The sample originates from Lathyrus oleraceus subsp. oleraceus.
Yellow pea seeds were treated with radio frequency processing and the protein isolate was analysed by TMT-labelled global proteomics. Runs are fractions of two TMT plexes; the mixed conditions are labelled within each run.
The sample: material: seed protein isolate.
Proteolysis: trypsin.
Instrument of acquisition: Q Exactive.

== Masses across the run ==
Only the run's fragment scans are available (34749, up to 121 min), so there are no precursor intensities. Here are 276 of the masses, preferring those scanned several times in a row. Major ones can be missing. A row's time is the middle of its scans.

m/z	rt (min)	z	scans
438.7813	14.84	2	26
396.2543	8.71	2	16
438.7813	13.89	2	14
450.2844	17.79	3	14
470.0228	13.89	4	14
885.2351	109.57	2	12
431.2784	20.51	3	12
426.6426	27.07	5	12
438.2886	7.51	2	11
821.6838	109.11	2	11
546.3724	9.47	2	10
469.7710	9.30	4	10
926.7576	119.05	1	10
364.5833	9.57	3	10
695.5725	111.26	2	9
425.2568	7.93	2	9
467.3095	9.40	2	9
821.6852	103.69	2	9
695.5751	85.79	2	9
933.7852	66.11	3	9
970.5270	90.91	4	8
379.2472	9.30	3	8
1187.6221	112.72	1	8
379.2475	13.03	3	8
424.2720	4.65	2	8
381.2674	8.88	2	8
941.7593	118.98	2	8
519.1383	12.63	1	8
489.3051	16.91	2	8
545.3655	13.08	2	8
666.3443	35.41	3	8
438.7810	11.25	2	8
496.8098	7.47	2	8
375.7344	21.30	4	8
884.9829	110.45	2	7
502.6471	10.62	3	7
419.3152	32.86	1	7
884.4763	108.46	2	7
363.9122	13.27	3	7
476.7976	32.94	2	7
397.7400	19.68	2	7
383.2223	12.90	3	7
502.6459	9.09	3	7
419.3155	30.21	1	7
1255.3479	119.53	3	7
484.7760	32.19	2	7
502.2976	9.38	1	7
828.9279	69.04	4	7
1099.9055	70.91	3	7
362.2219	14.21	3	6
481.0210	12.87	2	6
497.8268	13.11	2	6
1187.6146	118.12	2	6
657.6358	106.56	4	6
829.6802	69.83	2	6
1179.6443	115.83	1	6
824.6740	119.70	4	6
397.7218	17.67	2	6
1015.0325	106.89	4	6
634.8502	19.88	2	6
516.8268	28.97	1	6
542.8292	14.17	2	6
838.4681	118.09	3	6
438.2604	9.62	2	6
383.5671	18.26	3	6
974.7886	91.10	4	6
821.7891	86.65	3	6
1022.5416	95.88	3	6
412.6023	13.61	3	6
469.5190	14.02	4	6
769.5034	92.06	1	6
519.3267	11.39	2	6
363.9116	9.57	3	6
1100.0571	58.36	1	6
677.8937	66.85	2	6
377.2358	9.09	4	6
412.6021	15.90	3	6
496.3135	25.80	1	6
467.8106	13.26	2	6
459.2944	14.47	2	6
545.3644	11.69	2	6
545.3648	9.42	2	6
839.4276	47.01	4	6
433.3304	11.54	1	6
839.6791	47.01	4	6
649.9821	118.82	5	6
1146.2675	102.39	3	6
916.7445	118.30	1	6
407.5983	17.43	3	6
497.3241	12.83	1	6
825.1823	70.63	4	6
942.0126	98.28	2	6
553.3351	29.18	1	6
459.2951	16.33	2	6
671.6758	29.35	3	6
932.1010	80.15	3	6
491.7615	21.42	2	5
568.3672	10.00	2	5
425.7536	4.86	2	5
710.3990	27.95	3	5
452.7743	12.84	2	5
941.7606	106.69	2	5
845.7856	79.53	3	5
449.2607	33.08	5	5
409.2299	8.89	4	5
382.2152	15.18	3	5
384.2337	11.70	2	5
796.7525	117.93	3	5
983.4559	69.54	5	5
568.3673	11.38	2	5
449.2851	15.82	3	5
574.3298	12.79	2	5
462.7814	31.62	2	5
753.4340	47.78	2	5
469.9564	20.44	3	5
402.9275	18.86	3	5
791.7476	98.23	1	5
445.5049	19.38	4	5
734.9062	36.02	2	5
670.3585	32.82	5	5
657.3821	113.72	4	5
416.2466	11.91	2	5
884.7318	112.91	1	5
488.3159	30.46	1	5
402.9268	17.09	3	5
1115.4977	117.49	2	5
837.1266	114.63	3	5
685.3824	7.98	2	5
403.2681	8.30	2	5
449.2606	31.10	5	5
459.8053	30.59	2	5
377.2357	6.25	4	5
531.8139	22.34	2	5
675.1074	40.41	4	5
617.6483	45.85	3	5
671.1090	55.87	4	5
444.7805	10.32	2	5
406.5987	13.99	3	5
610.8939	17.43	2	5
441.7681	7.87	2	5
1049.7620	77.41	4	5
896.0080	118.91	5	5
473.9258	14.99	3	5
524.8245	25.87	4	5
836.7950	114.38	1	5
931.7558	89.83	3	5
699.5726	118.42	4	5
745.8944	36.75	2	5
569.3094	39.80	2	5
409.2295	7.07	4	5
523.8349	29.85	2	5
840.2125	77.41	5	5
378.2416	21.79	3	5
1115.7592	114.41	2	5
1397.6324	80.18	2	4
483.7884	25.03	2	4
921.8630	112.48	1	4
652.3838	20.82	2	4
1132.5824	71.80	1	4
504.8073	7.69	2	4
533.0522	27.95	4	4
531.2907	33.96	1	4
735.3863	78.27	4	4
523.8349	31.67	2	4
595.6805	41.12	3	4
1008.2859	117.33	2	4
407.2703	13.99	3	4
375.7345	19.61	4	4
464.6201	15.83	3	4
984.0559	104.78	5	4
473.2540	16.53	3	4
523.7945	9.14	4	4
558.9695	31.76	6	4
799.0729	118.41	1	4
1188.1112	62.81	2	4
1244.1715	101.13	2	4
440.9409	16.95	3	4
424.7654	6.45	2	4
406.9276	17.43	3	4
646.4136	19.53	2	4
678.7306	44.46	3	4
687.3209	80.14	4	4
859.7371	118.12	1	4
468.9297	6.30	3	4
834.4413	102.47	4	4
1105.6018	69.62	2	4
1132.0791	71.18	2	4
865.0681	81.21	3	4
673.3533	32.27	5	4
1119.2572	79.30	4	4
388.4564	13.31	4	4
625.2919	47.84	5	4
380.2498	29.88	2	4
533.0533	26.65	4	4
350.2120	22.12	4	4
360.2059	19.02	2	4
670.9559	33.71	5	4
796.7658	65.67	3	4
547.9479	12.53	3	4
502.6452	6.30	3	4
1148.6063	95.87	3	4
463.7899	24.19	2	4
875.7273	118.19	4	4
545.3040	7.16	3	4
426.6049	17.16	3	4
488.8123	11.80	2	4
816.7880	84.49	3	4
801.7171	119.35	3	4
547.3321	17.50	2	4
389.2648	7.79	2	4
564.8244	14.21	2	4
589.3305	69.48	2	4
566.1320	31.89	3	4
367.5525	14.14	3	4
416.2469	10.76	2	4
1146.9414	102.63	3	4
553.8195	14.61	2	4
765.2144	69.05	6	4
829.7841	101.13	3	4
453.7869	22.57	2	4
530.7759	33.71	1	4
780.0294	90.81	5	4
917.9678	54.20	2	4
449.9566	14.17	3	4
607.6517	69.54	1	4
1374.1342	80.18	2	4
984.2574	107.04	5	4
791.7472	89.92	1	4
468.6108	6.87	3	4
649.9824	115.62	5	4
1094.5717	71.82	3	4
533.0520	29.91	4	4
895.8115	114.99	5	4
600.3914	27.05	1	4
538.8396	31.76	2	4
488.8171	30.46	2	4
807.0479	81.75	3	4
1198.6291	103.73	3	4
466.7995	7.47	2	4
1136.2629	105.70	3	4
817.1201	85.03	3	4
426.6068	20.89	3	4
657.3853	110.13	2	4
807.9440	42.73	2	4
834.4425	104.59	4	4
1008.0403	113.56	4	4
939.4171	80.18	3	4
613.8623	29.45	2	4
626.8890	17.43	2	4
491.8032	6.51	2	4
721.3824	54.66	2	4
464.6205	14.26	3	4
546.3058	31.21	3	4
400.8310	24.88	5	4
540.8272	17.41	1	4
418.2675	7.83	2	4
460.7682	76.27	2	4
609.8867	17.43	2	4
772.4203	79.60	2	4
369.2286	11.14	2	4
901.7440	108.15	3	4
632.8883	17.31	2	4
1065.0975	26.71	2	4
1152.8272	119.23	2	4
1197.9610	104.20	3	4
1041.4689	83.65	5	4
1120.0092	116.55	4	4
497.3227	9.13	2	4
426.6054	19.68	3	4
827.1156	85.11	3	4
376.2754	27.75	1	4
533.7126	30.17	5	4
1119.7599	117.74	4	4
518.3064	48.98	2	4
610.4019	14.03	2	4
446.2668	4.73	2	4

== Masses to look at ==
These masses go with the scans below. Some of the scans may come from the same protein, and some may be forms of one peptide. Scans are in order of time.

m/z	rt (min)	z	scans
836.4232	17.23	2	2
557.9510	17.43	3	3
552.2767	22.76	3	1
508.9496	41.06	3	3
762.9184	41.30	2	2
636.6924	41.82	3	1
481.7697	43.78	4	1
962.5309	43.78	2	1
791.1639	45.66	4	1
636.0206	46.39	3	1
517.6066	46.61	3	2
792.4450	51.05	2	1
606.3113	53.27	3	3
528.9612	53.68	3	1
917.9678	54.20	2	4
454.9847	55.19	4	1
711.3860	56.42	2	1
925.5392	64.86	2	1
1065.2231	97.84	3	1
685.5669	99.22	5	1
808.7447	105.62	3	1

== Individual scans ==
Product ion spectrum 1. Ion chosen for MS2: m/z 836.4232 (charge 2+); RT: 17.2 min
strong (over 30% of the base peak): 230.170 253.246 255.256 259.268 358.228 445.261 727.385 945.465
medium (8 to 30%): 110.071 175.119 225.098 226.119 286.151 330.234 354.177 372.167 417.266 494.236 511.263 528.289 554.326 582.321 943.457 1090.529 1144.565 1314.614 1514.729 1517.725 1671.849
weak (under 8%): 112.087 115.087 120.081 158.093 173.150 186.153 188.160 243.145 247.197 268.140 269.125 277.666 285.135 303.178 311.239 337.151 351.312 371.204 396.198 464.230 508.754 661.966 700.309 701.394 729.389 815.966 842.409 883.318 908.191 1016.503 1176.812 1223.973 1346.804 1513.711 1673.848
Peak labels:
175.119 y1
303.178 y2
528.289 y4
727.385 y6
842.409 y7
943.457 y8
1090.529 y9
1314.614 y11
358.228 b1
445.261 b2
582.321 b3
729.389 b4
945.465 b6
1016.503 b7
508.754 b7(2+)
1144.565 b8
158.093 y1-NH3
286.151 y2-NH3
511.263 y4-NH3
464.230 b6-H2O(2+)
330.234 a1
417.266 a2
554.326 a3
701.394 a4
1671.849 parent
225.098 internal-SH
226.119 internal-QP
285.135 internal-HF
354.177 internal-QPQ
372.167 internal-SHF
110.071 Imm-H
112.087 Imm-R-NH3
120.081 Imm-F
230.170 intact tag
Top hit: [TMT6plex]-QSHFTDAQPQQR, 0.99

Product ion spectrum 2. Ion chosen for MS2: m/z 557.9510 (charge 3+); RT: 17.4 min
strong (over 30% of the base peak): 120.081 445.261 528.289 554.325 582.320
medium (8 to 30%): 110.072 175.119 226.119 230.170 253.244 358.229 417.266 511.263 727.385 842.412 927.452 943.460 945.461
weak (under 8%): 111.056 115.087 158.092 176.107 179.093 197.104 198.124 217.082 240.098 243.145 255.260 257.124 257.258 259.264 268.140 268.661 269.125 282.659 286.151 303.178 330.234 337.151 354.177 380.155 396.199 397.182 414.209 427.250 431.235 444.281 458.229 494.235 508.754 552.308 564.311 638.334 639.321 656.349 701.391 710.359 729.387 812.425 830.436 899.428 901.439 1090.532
The same neutral mass as scan 1, in a different charge state and at about the same time. Shared peaks include scan 1's b7(2+), y1, y2, y4, y6, y7, y8 and y9.
Peak labels:
175.119 y1
303.178 y2
431.235 y3
528.289 y4
656.349 y5
727.385 y6
842.412 y7
943.460 y8
1090.532 y9
358.229 b1
445.261 b2
582.320 b3
729.387 b4
830.436 b5
945.461 b6
508.754 b7(2+)
158.092 y1-NH3
286.151 y2-NH3
414.209 y3-NH3
511.263 y4-NH3
639.321 y5-NH3
710.359 y6-NH3
427.250 b2-H2O
564.311 b3-H2O
282.659 b3-H2O(2+)
812.425 b5-H2O
927.452 b6-H2O
330.234 a1
417.266 a2
554.325 a3
701.391 a4
198.124 internal-QP-CO
217.082 internal-TD
226.119 internal-QP
257.124 internal-QQ
354.177 internal-QPQ
110.072 Imm-H
120.081 Imm-F
230.170 intact tag
Top hit: [TMT6plex]-QSHFTDAQPQQR, 0.99

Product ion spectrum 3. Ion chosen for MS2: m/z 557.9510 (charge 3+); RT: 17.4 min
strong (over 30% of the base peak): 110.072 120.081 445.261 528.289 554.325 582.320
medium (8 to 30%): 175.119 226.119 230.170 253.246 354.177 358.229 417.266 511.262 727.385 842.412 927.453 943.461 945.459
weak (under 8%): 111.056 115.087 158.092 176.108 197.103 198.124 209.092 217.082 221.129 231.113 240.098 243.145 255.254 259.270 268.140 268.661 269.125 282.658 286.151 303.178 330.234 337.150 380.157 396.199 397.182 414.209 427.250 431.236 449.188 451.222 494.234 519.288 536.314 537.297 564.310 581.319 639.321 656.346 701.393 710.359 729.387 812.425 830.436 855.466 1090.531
The same precursor as scan 2 and at about the same time. Recurring here: that scan's y2, y3, y4, y5, y6, y7, y8 and y9.
Peak labels:
175.119 y1
303.178 y2
431.236 y3
528.289 y4
656.346 y5
727.385 y6
842.412 y7
943.461 y8
1090.531 y9
358.229 b1
445.261 b2
582.320 b3
729.387 b4
830.436 b5
945.459 b6
158.092 y1-NH3
286.151 y2-NH3
414.209 y3-NH3
511.262 y4-NH3
639.321 y5-NH3
710.359 y6-NH3
427.250 b2-H2O
564.310 b3-H2O
282.658 b3-H2O(2+)
812.425 b5-H2O
927.453 b6-H2O
330.234 a1
417.266 a2
554.325 a3
701.393 a4
198.124 internal-QP-CO
217.082 internal-TD
226.119 internal-QP
354.177 internal-QPQ
110.072 Imm-H
120.081 Imm-F
230.170 intact tag
Top hit: [TMT6plex]-QSHFTDAQPQQR, 0.99

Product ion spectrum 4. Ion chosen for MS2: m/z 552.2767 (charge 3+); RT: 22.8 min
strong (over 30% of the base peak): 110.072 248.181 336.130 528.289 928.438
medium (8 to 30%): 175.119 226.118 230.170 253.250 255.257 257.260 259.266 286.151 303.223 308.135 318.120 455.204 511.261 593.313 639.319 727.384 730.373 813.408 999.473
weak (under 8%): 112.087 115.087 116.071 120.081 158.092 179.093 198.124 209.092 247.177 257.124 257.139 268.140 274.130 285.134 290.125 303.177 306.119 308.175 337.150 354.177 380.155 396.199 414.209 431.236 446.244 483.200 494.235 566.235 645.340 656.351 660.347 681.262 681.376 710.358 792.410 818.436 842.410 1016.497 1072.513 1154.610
Against scan 2, this peptide measures about 17.02 Da lighter. Shared peaks include scan 2's y1, y2, y3, y4, y5, y6 and y7. Moved by the same mass: that scan's b5 to 813.408, b6 to 928.438.
Peak labels:
175.119 y1
303.177 y2
431.236 y3
528.289 y4
656.351 y5
727.384 y6
842.410 y7
813.408 b5
928.438 b6
999.473 b7
158.092 y1-NH3
286.151 y2-NH3
414.209 y3-NH3
511.261 y4-NH3
639.319 y5-NH3
710.358 y6-NH3
1072.513 y9-H2O
354.177 internal-QPQ
110.072 Imm-H
112.087 Imm-R-NH3
120.081 Imm-F
230.170 intact tag
Top hit: [TMT6plex]-Q[Ammonia-loss]SHFTDAQPQQR, 0.70

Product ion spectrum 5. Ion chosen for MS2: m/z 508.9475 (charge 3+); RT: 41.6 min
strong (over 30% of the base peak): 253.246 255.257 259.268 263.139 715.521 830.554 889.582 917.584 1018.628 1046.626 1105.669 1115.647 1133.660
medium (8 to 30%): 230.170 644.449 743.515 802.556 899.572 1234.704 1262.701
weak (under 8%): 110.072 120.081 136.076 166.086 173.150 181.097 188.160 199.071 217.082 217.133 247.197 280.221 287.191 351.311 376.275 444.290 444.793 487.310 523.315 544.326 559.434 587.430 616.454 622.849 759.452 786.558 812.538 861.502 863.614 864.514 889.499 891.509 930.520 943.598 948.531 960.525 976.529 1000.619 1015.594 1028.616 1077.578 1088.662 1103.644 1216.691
Peak labels:
166.086 y1
263.139 y2
587.430 b1
644.449 b2
743.515 b3
830.554 b4
917.584 b5
1046.626 b6
1133.660 b7
1262.701 b8
812.538 b4-H2O
899.572 b5-H2O
1028.616 b6-H2O
1115.647 b7-H2O
622.849 b8-H2O(2+)
559.434 a1
616.454 a2
715.521 a3
802.556 a4
1018.628 a6
1105.669 a7
1234.704 a8
199.071 internal-SE-H2O
217.082 internal-SE
120.081 Imm-F
230.170 intact tag
Top hit: [TMT6plex]-K[TMT6plex]GVSSESEPF, 0.99

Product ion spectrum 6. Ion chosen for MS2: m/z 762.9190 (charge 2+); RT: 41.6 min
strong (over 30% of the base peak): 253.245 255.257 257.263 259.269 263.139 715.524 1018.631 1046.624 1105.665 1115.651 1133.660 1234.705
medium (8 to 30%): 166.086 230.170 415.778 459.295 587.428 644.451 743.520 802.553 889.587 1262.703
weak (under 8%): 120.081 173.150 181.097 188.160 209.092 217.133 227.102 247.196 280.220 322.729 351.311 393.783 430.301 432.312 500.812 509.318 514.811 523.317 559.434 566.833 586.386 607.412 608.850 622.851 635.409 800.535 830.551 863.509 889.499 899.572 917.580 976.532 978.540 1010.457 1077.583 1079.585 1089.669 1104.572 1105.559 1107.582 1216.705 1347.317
The same neutral mass as scan 5, at another charge and at about the same time. Shared peaks include that scan's b3, b4, b5, b6, b7, b8, y1 and y2.
Peak labels:
166.086 y1
263.139 y2
587.428 b1
644.451 b2
743.520 b3
830.551 b4
917.580 b5
459.295 b5(2+)
1046.624 b6
1133.660 b7
1262.703 b8
899.572 b5-H2O
514.811 b6-H2O(2+)
1115.651 b7-H2O
622.851 b8-H2O(2+)
559.434 a1
715.524 a3
802.553 a4
889.587 a5
1018.631 a6
1105.665 a7
1234.705 a8
209.092 internal-EP-H2O
227.102 internal-EP
120.081 Imm-F
230.170 intact tag
Top hit: [TMT6plex]-K[TMT6plex]GVSSESEPF, 0.99

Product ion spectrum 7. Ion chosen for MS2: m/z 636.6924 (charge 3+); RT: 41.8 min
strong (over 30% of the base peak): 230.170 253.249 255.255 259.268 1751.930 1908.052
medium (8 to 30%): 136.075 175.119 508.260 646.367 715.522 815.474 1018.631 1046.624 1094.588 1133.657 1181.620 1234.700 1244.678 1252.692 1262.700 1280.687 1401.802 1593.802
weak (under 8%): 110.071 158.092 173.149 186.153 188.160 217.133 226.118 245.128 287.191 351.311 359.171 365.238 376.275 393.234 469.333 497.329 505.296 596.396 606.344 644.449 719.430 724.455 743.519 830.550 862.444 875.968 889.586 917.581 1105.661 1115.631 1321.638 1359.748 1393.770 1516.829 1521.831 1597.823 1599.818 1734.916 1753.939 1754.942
Compared with scan 6, this peptide measures about 383.23 Da heavier. Shared peaks include that scan's b2, b3, b4, b5, b6, b7 and b8. Shifted by that mass: scan 6's y2 to 646.367 (y5 here).
Peak labels:
175.119 y1
646.367 y5
862.444 y7
1321.638 y12
644.449 b2
743.519 b3
830.550 b4
917.581 b5
1046.624 b6
1133.657 b7
1262.700 b8
1359.748 b9
158.092 y1-NH3
1244.678 b8-H2O
715.522 a3
889.586 a5
1018.631 a6
1105.661 a7
1234.700 a8
1908.052 parent
359.171 internal-PFN
230.170 intact tag
Top hit: [TMT6plex]-K[TMT6plex]GVSSESEPFNLR, 0.99

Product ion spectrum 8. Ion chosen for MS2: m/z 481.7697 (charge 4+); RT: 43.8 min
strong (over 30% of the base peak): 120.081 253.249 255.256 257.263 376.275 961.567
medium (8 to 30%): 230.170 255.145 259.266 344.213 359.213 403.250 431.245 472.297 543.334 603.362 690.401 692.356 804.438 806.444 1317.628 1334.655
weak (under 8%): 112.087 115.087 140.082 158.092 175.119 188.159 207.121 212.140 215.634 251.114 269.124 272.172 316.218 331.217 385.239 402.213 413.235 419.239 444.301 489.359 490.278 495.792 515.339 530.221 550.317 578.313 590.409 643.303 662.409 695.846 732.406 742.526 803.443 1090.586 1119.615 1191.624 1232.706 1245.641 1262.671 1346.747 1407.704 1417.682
Peak labels:
376.275 y1
489.359 y2
590.409 y3
495.792 y6(2+)
1119.615 y7
1232.706 y8
1346.747 y9
344.213 b1
431.245 b2
578.313 b3
692.356 b4
1090.586 b7
1334.655 b9
413.235 b2-H2O
1317.628 b9-NH3
1417.682 b10-H2O
316.218 a1
403.250 a2
550.317 a3
530.221 internal-ERED
112.087 Imm-R-NH3
120.081 Imm-F
230.170 intact tag
Top hit: [TMT6plex]-NSFNLEREDTIK[TMT6plex], 0.99

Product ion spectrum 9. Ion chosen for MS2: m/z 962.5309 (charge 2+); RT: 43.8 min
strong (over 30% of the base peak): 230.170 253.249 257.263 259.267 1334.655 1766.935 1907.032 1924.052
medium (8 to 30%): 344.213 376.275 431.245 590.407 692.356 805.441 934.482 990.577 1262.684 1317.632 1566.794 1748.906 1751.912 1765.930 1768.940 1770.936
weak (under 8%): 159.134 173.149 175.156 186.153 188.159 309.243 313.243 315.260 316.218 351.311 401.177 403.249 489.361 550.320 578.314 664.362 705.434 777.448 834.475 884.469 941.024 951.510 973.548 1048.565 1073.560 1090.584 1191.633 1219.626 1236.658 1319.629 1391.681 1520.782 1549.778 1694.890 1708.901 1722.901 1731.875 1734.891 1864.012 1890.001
The same neutral mass as scan 8, at another charge and at about the same time. The peaks in common include scan 8's b2, b3, b4, b7, b9, y1, y2 and y3.
Peak labels:
376.275 y1
489.361 y2
590.407 y3
705.434 y4
834.475 y5
990.577 y6
344.213 b1
431.245 b2
578.314 b3
692.356 b4
805.441 b5
934.482 b6
1090.584 b7
1219.626 b8
1334.655 b9
973.548 y6-NH3
1073.560 b7-NH3
1317.632 b9-NH3
316.218 a1
403.249 a2
550.320 a3
664.362 a4
777.448 a5
1191.633 a8
1924.052 parent
401.177 internal-RED
230.170 intact tag
Top hit: [TMT6plex]-NSFNLEREDTIK[TMT6plex], 0.99

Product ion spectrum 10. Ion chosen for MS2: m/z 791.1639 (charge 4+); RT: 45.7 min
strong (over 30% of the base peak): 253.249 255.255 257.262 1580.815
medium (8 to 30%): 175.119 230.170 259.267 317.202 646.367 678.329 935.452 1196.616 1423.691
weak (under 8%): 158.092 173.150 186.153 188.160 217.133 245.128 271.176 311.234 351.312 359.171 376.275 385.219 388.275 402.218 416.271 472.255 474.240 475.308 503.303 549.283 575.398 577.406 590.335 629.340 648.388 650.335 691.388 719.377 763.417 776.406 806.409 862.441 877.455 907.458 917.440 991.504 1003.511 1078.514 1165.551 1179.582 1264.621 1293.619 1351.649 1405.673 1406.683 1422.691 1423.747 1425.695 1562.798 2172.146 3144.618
Peak labels:
376.275 y1
317.202 b1
416.271 b2
503.303 b3
590.335 b4
719.377 b5
806.409 b6
935.452 b7
1179.582 b9
1293.619 b10
1562.798 b12
1580.815 y12-H2O
917.440 b7-H2O
388.275 a2
475.308 a3
907.458 a7
359.171 internal-PFN
472.255 internal-PFNL
230.170 intact tag
Top hit: [TMT6plex]-SVSSESEPFNLRSRAPIYSN[Deamidated]EFGK[TMT6plex] with an M+1 precursor, 0.80; [TMT6plex]-SVSSESEPFNLRSRAPIYSNEFGK[TMT6plex] with an M+2 precursor, 0.10

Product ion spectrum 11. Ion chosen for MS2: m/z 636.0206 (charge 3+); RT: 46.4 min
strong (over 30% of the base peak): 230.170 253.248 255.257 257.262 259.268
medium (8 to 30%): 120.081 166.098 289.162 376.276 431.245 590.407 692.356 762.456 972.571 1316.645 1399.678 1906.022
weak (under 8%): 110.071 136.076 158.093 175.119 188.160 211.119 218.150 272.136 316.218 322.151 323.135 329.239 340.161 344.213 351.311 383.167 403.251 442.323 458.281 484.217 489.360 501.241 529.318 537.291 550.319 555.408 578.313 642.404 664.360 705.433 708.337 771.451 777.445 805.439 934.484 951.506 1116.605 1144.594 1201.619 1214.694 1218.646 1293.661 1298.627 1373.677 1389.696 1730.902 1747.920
Against scan 9, the neutral mass is about 18.01 Da lighter. Shared peaks include scan 9's b3, b4, b5, b6, y1, y2, y3 and y4. Moved by the same mass: that scan's b8 to 1201.619, b9 to 1316.645, y6 to 972.571.
Peak labels:
376.276 y1
489.360 y2
590.407 y3
705.433 y4
972.571 y6
1214.694 y8
344.213 b1
431.245 b2
578.313 b3
692.356 b4
805.439 b5
934.484 b6
1201.619 b8
1316.645 b9
1298.627 b9-H2O
1399.678 b10-H2O
316.218 a1
403.251 a2
550.319 a3
664.360 a4
777.445 a5
383.167 internal-RE[Dehydrated]D
484.217 internal-RE[Dehydrated]DT
120.081 Imm-F
230.170 intact tag
Top hit: [TMT6plex]-NSFNLERE[Dehydrated]DTIK[TMT6plex], 0.85

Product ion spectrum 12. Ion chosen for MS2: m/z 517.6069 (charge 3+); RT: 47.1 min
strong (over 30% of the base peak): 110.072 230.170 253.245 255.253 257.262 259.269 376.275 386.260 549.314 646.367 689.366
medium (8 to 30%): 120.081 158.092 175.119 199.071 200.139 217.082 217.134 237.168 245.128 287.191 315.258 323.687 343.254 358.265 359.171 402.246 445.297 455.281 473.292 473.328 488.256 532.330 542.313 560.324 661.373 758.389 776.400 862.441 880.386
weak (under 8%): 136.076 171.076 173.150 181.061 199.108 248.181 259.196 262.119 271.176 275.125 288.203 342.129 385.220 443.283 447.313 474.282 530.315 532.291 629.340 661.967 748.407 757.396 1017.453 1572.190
Compared with scan 7, the neutral mass is about 357.26 Da lighter. The peaks in common include scan 7's y1, y5 and y7. Moved by the same mass: scan 7's b2 to 287.191 (b1 here), b3 to 386.260 (b2 here), b4 to 473.292 (b3 here), b5 to 560.324 (b4 here), b6 to 689.366 (b5 here).
Peak labels:
175.119 y1
288.203 y2
402.246 y3
549.314 y4
646.367 y5
323.687 y5(2+)
862.441 y7
287.191 b1
386.260 b2
473.292 b3
560.324 b4
689.366 b5
776.400 b6
158.092 y1-NH3
271.176 y2-NH3
385.220 y3-NH3
532.291 y4-NH3
629.340 y5-NH3
757.396 y6-H2O
455.281 b3-H2O
542.313 b4-H2O
758.389 b6-H2O
259.196 a1
358.265 a2
445.297 a3
532.330 a4
661.373 a5
748.407 a6
359.171 internal-PFN
120.081 Imm-F
230.170 intact tag
Top hit: [TMT6plex]-GVSSESEPFNLR, 0.99

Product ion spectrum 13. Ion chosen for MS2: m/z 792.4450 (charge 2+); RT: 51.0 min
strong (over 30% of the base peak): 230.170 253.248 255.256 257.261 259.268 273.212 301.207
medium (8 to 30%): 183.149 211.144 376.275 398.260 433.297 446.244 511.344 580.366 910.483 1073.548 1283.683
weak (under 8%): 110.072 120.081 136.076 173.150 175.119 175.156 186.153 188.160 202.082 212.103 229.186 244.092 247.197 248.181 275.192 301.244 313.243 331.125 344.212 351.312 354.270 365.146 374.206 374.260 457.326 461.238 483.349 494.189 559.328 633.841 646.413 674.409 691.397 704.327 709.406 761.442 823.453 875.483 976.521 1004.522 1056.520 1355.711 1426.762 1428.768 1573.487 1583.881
Peak labels:
376.275 y1
433.297 y2
580.366 y3
709.406 y4
823.453 y5
910.483 y6
1073.548 y7
1283.683 y9
301.207 b1
398.260 b2
511.344 b3
674.409 b4
761.442 b5
875.483 b6
1004.522 b7
691.397 y4-H2O
1056.520 y7-NH3
273.212 a1
483.349 a3
646.413 a4
1583.881 parent
331.125 internal-SNE
365.146 internal-YSN
374.206 internal-PIY
461.238 internal-PIYS
494.189 internal-YSNE
704.327 internal-PIYSNE
120.081 Imm-F
136.076 Imm-Y
230.170 intact tag
Top hit: [TMT6plex]-APIYSNEFGK[TMT6plex], 0.99

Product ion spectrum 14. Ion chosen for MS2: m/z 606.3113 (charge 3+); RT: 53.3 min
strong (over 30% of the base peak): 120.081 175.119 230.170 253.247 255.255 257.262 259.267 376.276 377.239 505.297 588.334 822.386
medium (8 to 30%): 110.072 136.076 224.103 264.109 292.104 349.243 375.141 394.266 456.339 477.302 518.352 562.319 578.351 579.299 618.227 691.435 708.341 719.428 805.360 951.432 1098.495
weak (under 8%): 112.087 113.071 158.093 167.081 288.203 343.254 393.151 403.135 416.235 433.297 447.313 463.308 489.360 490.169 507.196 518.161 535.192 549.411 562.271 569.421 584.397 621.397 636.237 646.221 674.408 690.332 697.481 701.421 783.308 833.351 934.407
Peak labels:
175.119 y1
288.203 y2
579.299 y5
708.341 y6
822.386 y7
951.432 y8
1098.495 y9
377.239 b1
505.297 b2
719.428 b4
158.093 y1-NH3
562.271 y5-NH3
690.332 y6-H2O
805.360 y7-NH3
934.407 y8-NH3
588.334 b3-H2O
701.421 b4-H2O
349.243 a1
477.302 a2
578.351 a3
691.435 a4
292.104 internal-N[Ammonia-loss]GH
110.072 Imm-H
112.087 Imm-R-NH3
120.081 Imm-F
230.170 intact tag
Top hit: [TMT6plex]-FQTLFENEN[Ammonia-loss]GHIR, 0.70

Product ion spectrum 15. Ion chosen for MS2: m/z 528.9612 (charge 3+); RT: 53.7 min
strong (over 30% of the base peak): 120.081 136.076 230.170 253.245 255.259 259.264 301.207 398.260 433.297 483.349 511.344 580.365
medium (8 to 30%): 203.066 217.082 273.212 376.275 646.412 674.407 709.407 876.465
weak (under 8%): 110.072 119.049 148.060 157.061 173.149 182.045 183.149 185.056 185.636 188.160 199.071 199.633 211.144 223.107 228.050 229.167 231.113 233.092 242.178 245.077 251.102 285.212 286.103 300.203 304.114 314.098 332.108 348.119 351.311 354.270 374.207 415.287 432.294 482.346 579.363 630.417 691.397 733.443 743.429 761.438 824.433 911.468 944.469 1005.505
Relative to scan 13, the neutral mass is about 0.99 Da heavier. The peaks in common include scan 13's b2, b3, b4, b5, y1, y2, y3 and y4. Moved by the same mass: scan 13's b6 to 876.465, b7 to 1005.505, y5 to 824.433, y6 to 911.468.
Peak labels:
376.275 y1
433.297 y2
580.365 y3
709.407 y4
824.433 y5
911.468 y6
301.207 b1
398.260 b2
511.344 b3
674.407 b4
761.438 b5
876.465 b6
1005.505 b7
415.287 y2-H2O
691.397 y4-H2O
743.429 b5-H2O
273.212 a1
483.349 a3
646.412 a4
733.443 a5
183.149 internal-PI-CO
185.056 internal-SN[Deamidated]-H2O
203.066 internal-SN[Deamidated]
211.144 internal-PI
217.082 internal-N[Deamidated]E-CO
223.107 internal-YS-CO
233.092 internal-YS-H2O
245.077 internal-N[Deamidated]E
251.102 internal-YS
314.098 internal-SN[Deamidated]E-H2O
332.108 internal-SN[Deamidated]E
374.207 internal-PIY
120.081 Imm-F
136.076 Imm-Y
230.170 intact tag
Top hit: [TMT6plex]-APIYSN[Deamidated]EFGK[TMT6plex], 0.99

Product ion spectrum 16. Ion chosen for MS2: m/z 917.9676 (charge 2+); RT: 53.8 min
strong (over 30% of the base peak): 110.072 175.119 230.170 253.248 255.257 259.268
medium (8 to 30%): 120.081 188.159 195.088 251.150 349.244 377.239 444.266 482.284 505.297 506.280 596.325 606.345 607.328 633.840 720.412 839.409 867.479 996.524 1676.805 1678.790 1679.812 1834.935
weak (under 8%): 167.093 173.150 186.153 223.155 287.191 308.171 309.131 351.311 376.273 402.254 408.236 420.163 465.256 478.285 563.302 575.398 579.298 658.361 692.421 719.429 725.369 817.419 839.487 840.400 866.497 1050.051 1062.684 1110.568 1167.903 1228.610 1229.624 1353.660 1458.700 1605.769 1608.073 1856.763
Peak labels:
175.119 y1
482.284 y4
596.325 y5
725.369 y6
839.409 y7
1228.610 y10
1458.700 y12
377.239 b1
506.280 b2
607.328 b3
720.412 b4
867.479 b5
996.524 b6
1110.568 b7
1353.660 b9
408.236 y3-NH3
465.256 y4-NH3
579.298 y5-NH3
349.244 a1
478.285 a2
692.421 a4
839.487 a5
1834.935 parent
308.171 internal-GHI
309.131 internal-NGH
110.072 Imm-H
120.081 Imm-F
230.170 intact tag
1229.624 y10 13C
Top hit: [TMT6plex]-FQ[Deamidated]TLFENENGHIR, 0.99

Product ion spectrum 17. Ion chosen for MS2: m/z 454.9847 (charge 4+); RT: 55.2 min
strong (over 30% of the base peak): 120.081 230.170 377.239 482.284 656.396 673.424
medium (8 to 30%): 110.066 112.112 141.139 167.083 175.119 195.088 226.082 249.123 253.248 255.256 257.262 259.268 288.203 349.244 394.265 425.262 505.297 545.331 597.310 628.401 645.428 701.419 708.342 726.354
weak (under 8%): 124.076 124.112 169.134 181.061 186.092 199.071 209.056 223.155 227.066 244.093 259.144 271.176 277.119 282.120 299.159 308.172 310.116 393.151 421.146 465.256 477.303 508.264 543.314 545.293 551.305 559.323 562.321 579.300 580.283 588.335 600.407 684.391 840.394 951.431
Compared with scan 16, this peptide measures about 18.01 Da lighter. The peaks in common include scan 16's b1, y1 and y4.
Peak labels:
175.119 y1
288.203 y2
425.262 y3
482.284 y4
579.300 y5
708.342 y6
951.431 y8
377.239 b1
505.297 b2
271.176 y2-NH3
465.256 y4-NH3
588.335 b3-H2O
701.419 b4-H2O
349.244 a1
477.303 a2
195.088 internal-GH
199.071 internal-EN[Ammonia-loss]-CO
209.056 internal-EN[Ammonia-loss]-H2O
226.082 internal-EN-H2O
227.066 internal-EN[Ammonia-loss]
244.093 internal-EN
249.123 internal-FE-CO
277.119 internal-FE
308.172 internal-GHI
421.146 internal-EN[Ammonia-loss]GH
120.081 Imm-F
230.170 intact tag
Top hit: [TMT6plex]-FQTLFENEN[Ammonia-loss]GHIR, 0.50; [TMT6plex]-FQTLFEN[Ammonia-loss]ENGHIR, 0.20

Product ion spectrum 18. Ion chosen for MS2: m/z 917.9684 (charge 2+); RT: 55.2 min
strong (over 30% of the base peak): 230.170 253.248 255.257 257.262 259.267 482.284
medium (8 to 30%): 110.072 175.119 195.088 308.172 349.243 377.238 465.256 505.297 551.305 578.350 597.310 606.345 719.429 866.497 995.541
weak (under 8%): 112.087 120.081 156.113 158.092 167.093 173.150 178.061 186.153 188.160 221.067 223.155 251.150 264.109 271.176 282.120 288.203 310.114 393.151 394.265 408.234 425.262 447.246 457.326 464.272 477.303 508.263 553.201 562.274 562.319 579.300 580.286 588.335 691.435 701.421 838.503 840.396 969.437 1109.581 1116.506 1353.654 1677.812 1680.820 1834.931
Same precursor as scan 16. A modification may sit on another residue here, which would move the fragments between the two sites. Recurring here: that scan's b1, b9, y1 and y4.
Peak labels:
175.119 y1
288.203 y2
425.262 y3
482.284 y4
597.310 y5
840.396 y7
969.437 y8
1116.506 y9
377.238 b1
505.297 b2
606.345 b3
719.429 b4
866.497 b5
995.541 b6
1109.581 b7
1353.654 b9
158.092 y1-NH3
271.176 y2-NH3
408.234 y3-NH3
464.272 y4-H2O
465.256 y4-NH3
580.286 y5-NH3
588.335 b3-H2O
701.421 b4-H2O
349.243 a1
477.303 a2
578.350 a3
691.435 a4
838.503 a5
1834.931 parent
167.093 internal-GH-CO
195.088 internal-GH
223.155 internal-HI-CO
251.150 internal-HI
308.172 internal-GHI
310.114 internal-N[Deamidated]GH
110.072 Imm-H
112.087 Imm-R-NH3
120.081 Imm-F
230.170 intact tag
Top hit: [TMT6plex]-FQTLFENEN[Deamidated]GHIR, 0.99

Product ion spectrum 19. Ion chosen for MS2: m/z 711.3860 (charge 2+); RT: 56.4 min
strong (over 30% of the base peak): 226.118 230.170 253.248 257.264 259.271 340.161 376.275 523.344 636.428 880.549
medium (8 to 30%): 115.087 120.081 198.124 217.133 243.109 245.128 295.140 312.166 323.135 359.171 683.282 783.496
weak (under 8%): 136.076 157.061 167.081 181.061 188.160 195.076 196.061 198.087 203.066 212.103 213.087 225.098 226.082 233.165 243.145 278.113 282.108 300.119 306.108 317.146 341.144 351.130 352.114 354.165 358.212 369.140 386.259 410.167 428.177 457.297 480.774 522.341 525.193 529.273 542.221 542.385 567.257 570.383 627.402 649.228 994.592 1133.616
Peak labels:
376.275 y1
523.344 y2
636.428 y3
783.496 y4
880.549 y5
994.592 y6
203.066 b2
300.119 b3
428.177 b4
542.221 b5
282.108 b3-H2O
410.167 b4-H2O
525.193 b5-NH3
340.161 internal-PQN
341.144 internal-DPQ
358.212 internal-PFI
359.171 internal-NPF
120.081 Imm-F
230.170 intact tag
Top hit: SDPQNPFIFK[TMT6plex], 0.99

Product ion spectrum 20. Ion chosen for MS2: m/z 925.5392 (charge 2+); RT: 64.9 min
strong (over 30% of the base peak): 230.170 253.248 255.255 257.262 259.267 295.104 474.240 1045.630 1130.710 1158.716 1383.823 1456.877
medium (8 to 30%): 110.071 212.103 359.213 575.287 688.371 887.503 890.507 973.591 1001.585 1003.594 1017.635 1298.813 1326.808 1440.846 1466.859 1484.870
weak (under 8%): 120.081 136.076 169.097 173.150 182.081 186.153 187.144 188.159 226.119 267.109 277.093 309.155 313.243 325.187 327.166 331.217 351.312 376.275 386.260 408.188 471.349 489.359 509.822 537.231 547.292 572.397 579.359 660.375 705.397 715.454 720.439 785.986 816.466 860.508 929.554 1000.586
Peak labels:
182.081 y1
359.213 b1
474.240 b2
575.287 b3
688.371 b4
1045.630 b5
1158.716 b6
1326.808 b8
1383.823 b9
1484.870 b10
1466.859 b10-H2O
331.217 a1
547.292 a3
660.375 a4
1017.635 a5
1298.813 a8
1456.877 a10
226.119 internal-PAG
327.166 internal-PAGT
572.397 internal-TIK[TMT6plex]
136.076 Imm-Y
230.170 intact tag
Top hit: [TMT6plex]-EDTIK[TMT6plex]LPAGTIAY, 0.99

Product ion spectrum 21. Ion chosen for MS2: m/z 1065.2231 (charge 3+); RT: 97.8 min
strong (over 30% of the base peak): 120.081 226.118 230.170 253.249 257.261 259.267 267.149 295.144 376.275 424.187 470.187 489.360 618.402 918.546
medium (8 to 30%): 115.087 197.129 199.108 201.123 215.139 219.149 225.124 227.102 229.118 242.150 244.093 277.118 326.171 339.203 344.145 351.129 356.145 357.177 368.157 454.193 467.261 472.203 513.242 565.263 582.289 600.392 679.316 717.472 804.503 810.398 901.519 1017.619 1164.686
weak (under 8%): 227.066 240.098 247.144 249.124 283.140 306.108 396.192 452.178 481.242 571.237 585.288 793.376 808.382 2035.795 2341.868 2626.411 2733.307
Peak labels:
376.275 y1
489.360 y2
618.402 y3
717.472 y4
804.503 y5
918.546 y6
1017.619 y7
1164.686 y8
295.144 b2
424.187 b3
600.392 y3-H2O
901.519 y6-NH3
267.149 a2
396.192 a3
197.129 internal-IT-H2O
199.108 internal-TP
201.123 internal-DL-CO
215.139 internal-IT
219.149 internal-FV-CO
226.118 internal-PQ
227.102 internal-PE
229.118 internal-DL
242.150 internal-QL
244.093 internal-EN
247.144 internal-FV
249.124 internal-FE-CO
277.118 internal-FE
339.203 internal-PQL
344.145 internal-DLD
356.145 internal-PEE
357.177 internal-LQD
467.261 internal-PQLQ
470.187 internal-PEEN
472.203 internal-QDLD
582.289 internal-PQLQD
120.081 Imm-F
230.170 intact tag
Top hit: FFEITPEENPQLQDLDIFVNSVEIK[TMT6plex], 0.90

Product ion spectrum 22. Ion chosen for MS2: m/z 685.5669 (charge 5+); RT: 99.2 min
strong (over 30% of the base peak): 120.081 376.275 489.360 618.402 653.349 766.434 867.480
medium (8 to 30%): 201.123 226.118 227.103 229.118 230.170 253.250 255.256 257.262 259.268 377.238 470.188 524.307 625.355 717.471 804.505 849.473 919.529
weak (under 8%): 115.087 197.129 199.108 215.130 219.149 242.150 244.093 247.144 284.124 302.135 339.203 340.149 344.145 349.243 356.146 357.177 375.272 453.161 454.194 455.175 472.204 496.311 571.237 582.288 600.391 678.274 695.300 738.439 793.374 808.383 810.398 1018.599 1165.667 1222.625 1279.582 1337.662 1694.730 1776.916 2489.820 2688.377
Compared with scan 21, this peptide measures about 230.15 Da heavier. Shared peaks include scan 21's y1, y2, y3, y4 and y5.
Peak labels:
376.275 y1
489.360 y2
618.402 y3
717.471 y4
804.505 y5
919.529 y6
1018.599 y7
1165.667 y8
377.238 b1
524.307 b2
653.349 b3
766.434 b4
867.480 b5
1222.625 b8
600.391 y3-H2O
849.473 b5-H2O
349.243 a1
496.311 a2
625.355 a3
738.439 a4
199.108 internal-TP
201.123 internal-DL-CO
219.149 internal-FV-CO
226.118 internal-PQ
227.103 internal-PE
229.118 internal-DL
242.150 internal-QL
244.093 internal-EN
247.144 internal-FV
284.124 internal-VN[Deamidated]S-H2O
302.135 internal-VN[Deamidated]S
339.203 internal-PQL
344.145 internal-DLD
356.146 internal-PEE
357.177 internal-LQD
470.188 internal-PEEN
472.204 internal-QDLD
582.288 internal-PQLQD
695.300 internal-PEENPQ
120.081 Imm-F
230.170 intact tag
Top hit: [TMT6plex]-FFEITPEENPQLQDLDIFVN[Deamidated]SVEIK[TMT6plex], 0.99

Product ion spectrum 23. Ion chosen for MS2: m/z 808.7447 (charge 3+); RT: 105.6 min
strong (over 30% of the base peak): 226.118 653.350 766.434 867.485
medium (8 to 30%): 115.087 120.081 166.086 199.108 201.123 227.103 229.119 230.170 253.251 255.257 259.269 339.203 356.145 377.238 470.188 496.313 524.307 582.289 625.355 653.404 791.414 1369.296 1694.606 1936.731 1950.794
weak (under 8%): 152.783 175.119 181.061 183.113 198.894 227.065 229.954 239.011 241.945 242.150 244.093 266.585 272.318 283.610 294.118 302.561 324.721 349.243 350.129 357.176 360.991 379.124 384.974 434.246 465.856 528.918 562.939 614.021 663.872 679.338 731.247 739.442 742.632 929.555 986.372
Relative to scan 22, the neutral mass is about 999.59 Da lighter. Shared peaks include scan 22's b1, b2, b3, b4 and b5. Shifted by that mass: scan 22's y8 to 166.086 (y1 here).
Peak labels:
166.086 y1
377.238 b1
524.307 b2
653.350 b3
766.434 b4
867.485 b5
349.243 a1
496.313 a2
625.355 a3
199.108 internal-TP
201.123 internal-DL-CO
226.118 internal-PQ
227.103 internal-PE
229.119 internal-DL
242.150 internal-QL
244.093 internal-EN
339.203 internal-PQL
356.145 internal-PEE
357.176 internal-LQD
470.188 internal-PEEN
582.289 internal-PQLQD
120.081 Imm-F
230.170 intact tag
Top hit: [TMT6plex]-FFEITPEENPQLQDLDIF, 0.90

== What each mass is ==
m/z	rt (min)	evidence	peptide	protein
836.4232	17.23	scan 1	[TMT6plex]-QSHFTDAQPQQR	a variant or close relative of Vicilin (P13918)
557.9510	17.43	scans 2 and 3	[TMT6plex]-QSHFTDAQPQQR	a variant or close relative of Vicilin (P13918)
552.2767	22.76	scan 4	[TMT6plex]-Q[Ammonia-loss]SHFTDAQPQQR (uncertain)	a variant or close relative of Vicilin (P13918), if the peptide is right
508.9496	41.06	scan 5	[TMT6plex]-K[TMT6plex]GVSSESEPF	a variant or close relative of Vicilin (P13918)
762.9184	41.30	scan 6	[TMT6plex]-K[TMT6plex]GVSSESEPF	a variant or close relative of Vicilin (P13918)
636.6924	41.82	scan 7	[TMT6plex]-K[TMT6plex]GVSSESEPFNLR	a variant or close relative of Vicilin (P13918)
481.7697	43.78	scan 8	[TMT6plex]-NSFNLEREDTIK[TMT6plex]	a variant or close relative of Vicilin (P13918)
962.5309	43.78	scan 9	[TMT6plex]-NSFNLEREDTIK[TMT6plex]	a variant or close relative of Vicilin (P13918)
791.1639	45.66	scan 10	[TMT6plex]-SVSSESEPFNLRSRAPIYSN[Deamidated]EFGK[TMT6plex] with an M+1 precursor (uncertain)	a variant or close relative of Vicilin (P13918)
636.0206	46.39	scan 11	[TMT6plex]-NSFNLERE[Dehydrated]DTIK[TMT6plex]	a variant or close relative of Vicilin (P13918)
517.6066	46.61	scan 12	[TMT6plex]-GVSSESEPFNLR	a variant or close relative of Vicilin (P13918)
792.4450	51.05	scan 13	[TMT6plex]-APIYSNEFGK[TMT6plex]	a variant or close relative of Vicilin (P13918)
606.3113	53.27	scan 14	[TMT6plex]-FQTLFENEN[Ammonia-loss]GHIR (uncertain)	Vicilin (P13918), if the peptide is right
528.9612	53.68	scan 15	[TMT6plex]-APIYSN[Deamidated]EFGK[TMT6plex]	a variant or close relative of Vicilin (P13918)
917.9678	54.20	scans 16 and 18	[TMT6plex]-FQTLFENEN[Deamidated]GHIR	Vicilin (P13918)
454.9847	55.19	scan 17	[TMT6plex]-FQTLFENEN[Ammonia-loss]GHIR (uncertain)	Vicilin (P13918), if the peptide is right
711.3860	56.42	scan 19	SDPQNPFIFK[TMT6plex]	Vicilin (P13918)
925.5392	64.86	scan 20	[TMT6plex]-EDTIK[TMT6plex]LPAGTIAY	a variant or close relative of Vicilin (P13918)
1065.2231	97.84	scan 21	FFEITPEENPQLQDLDIFVNSVEIK[TMT6plex]	a variant or close relative of Vicilin (P13918)
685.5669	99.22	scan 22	[TMT6plex]-FFEITPEENPQLQDLDIFVN[Deamidated]SVEIK[TMT6plex]	a variant or close relative of Vicilin (P13918)
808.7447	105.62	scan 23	[TMT6plex]-FFEITPEENPQLQDLDIF	a variant or close relative of Vicilin (P13918)

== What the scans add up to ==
- Scans 1, 2, 3, 5, 6, 7, 8, 9, 10, 11, 12, 13, 15, 16, 18, 19, 20, 21, 22 and 23: 12 peptides of Vicilin (P13918) or of its close relatives. Scans 4, 14 and 17 may belong here too.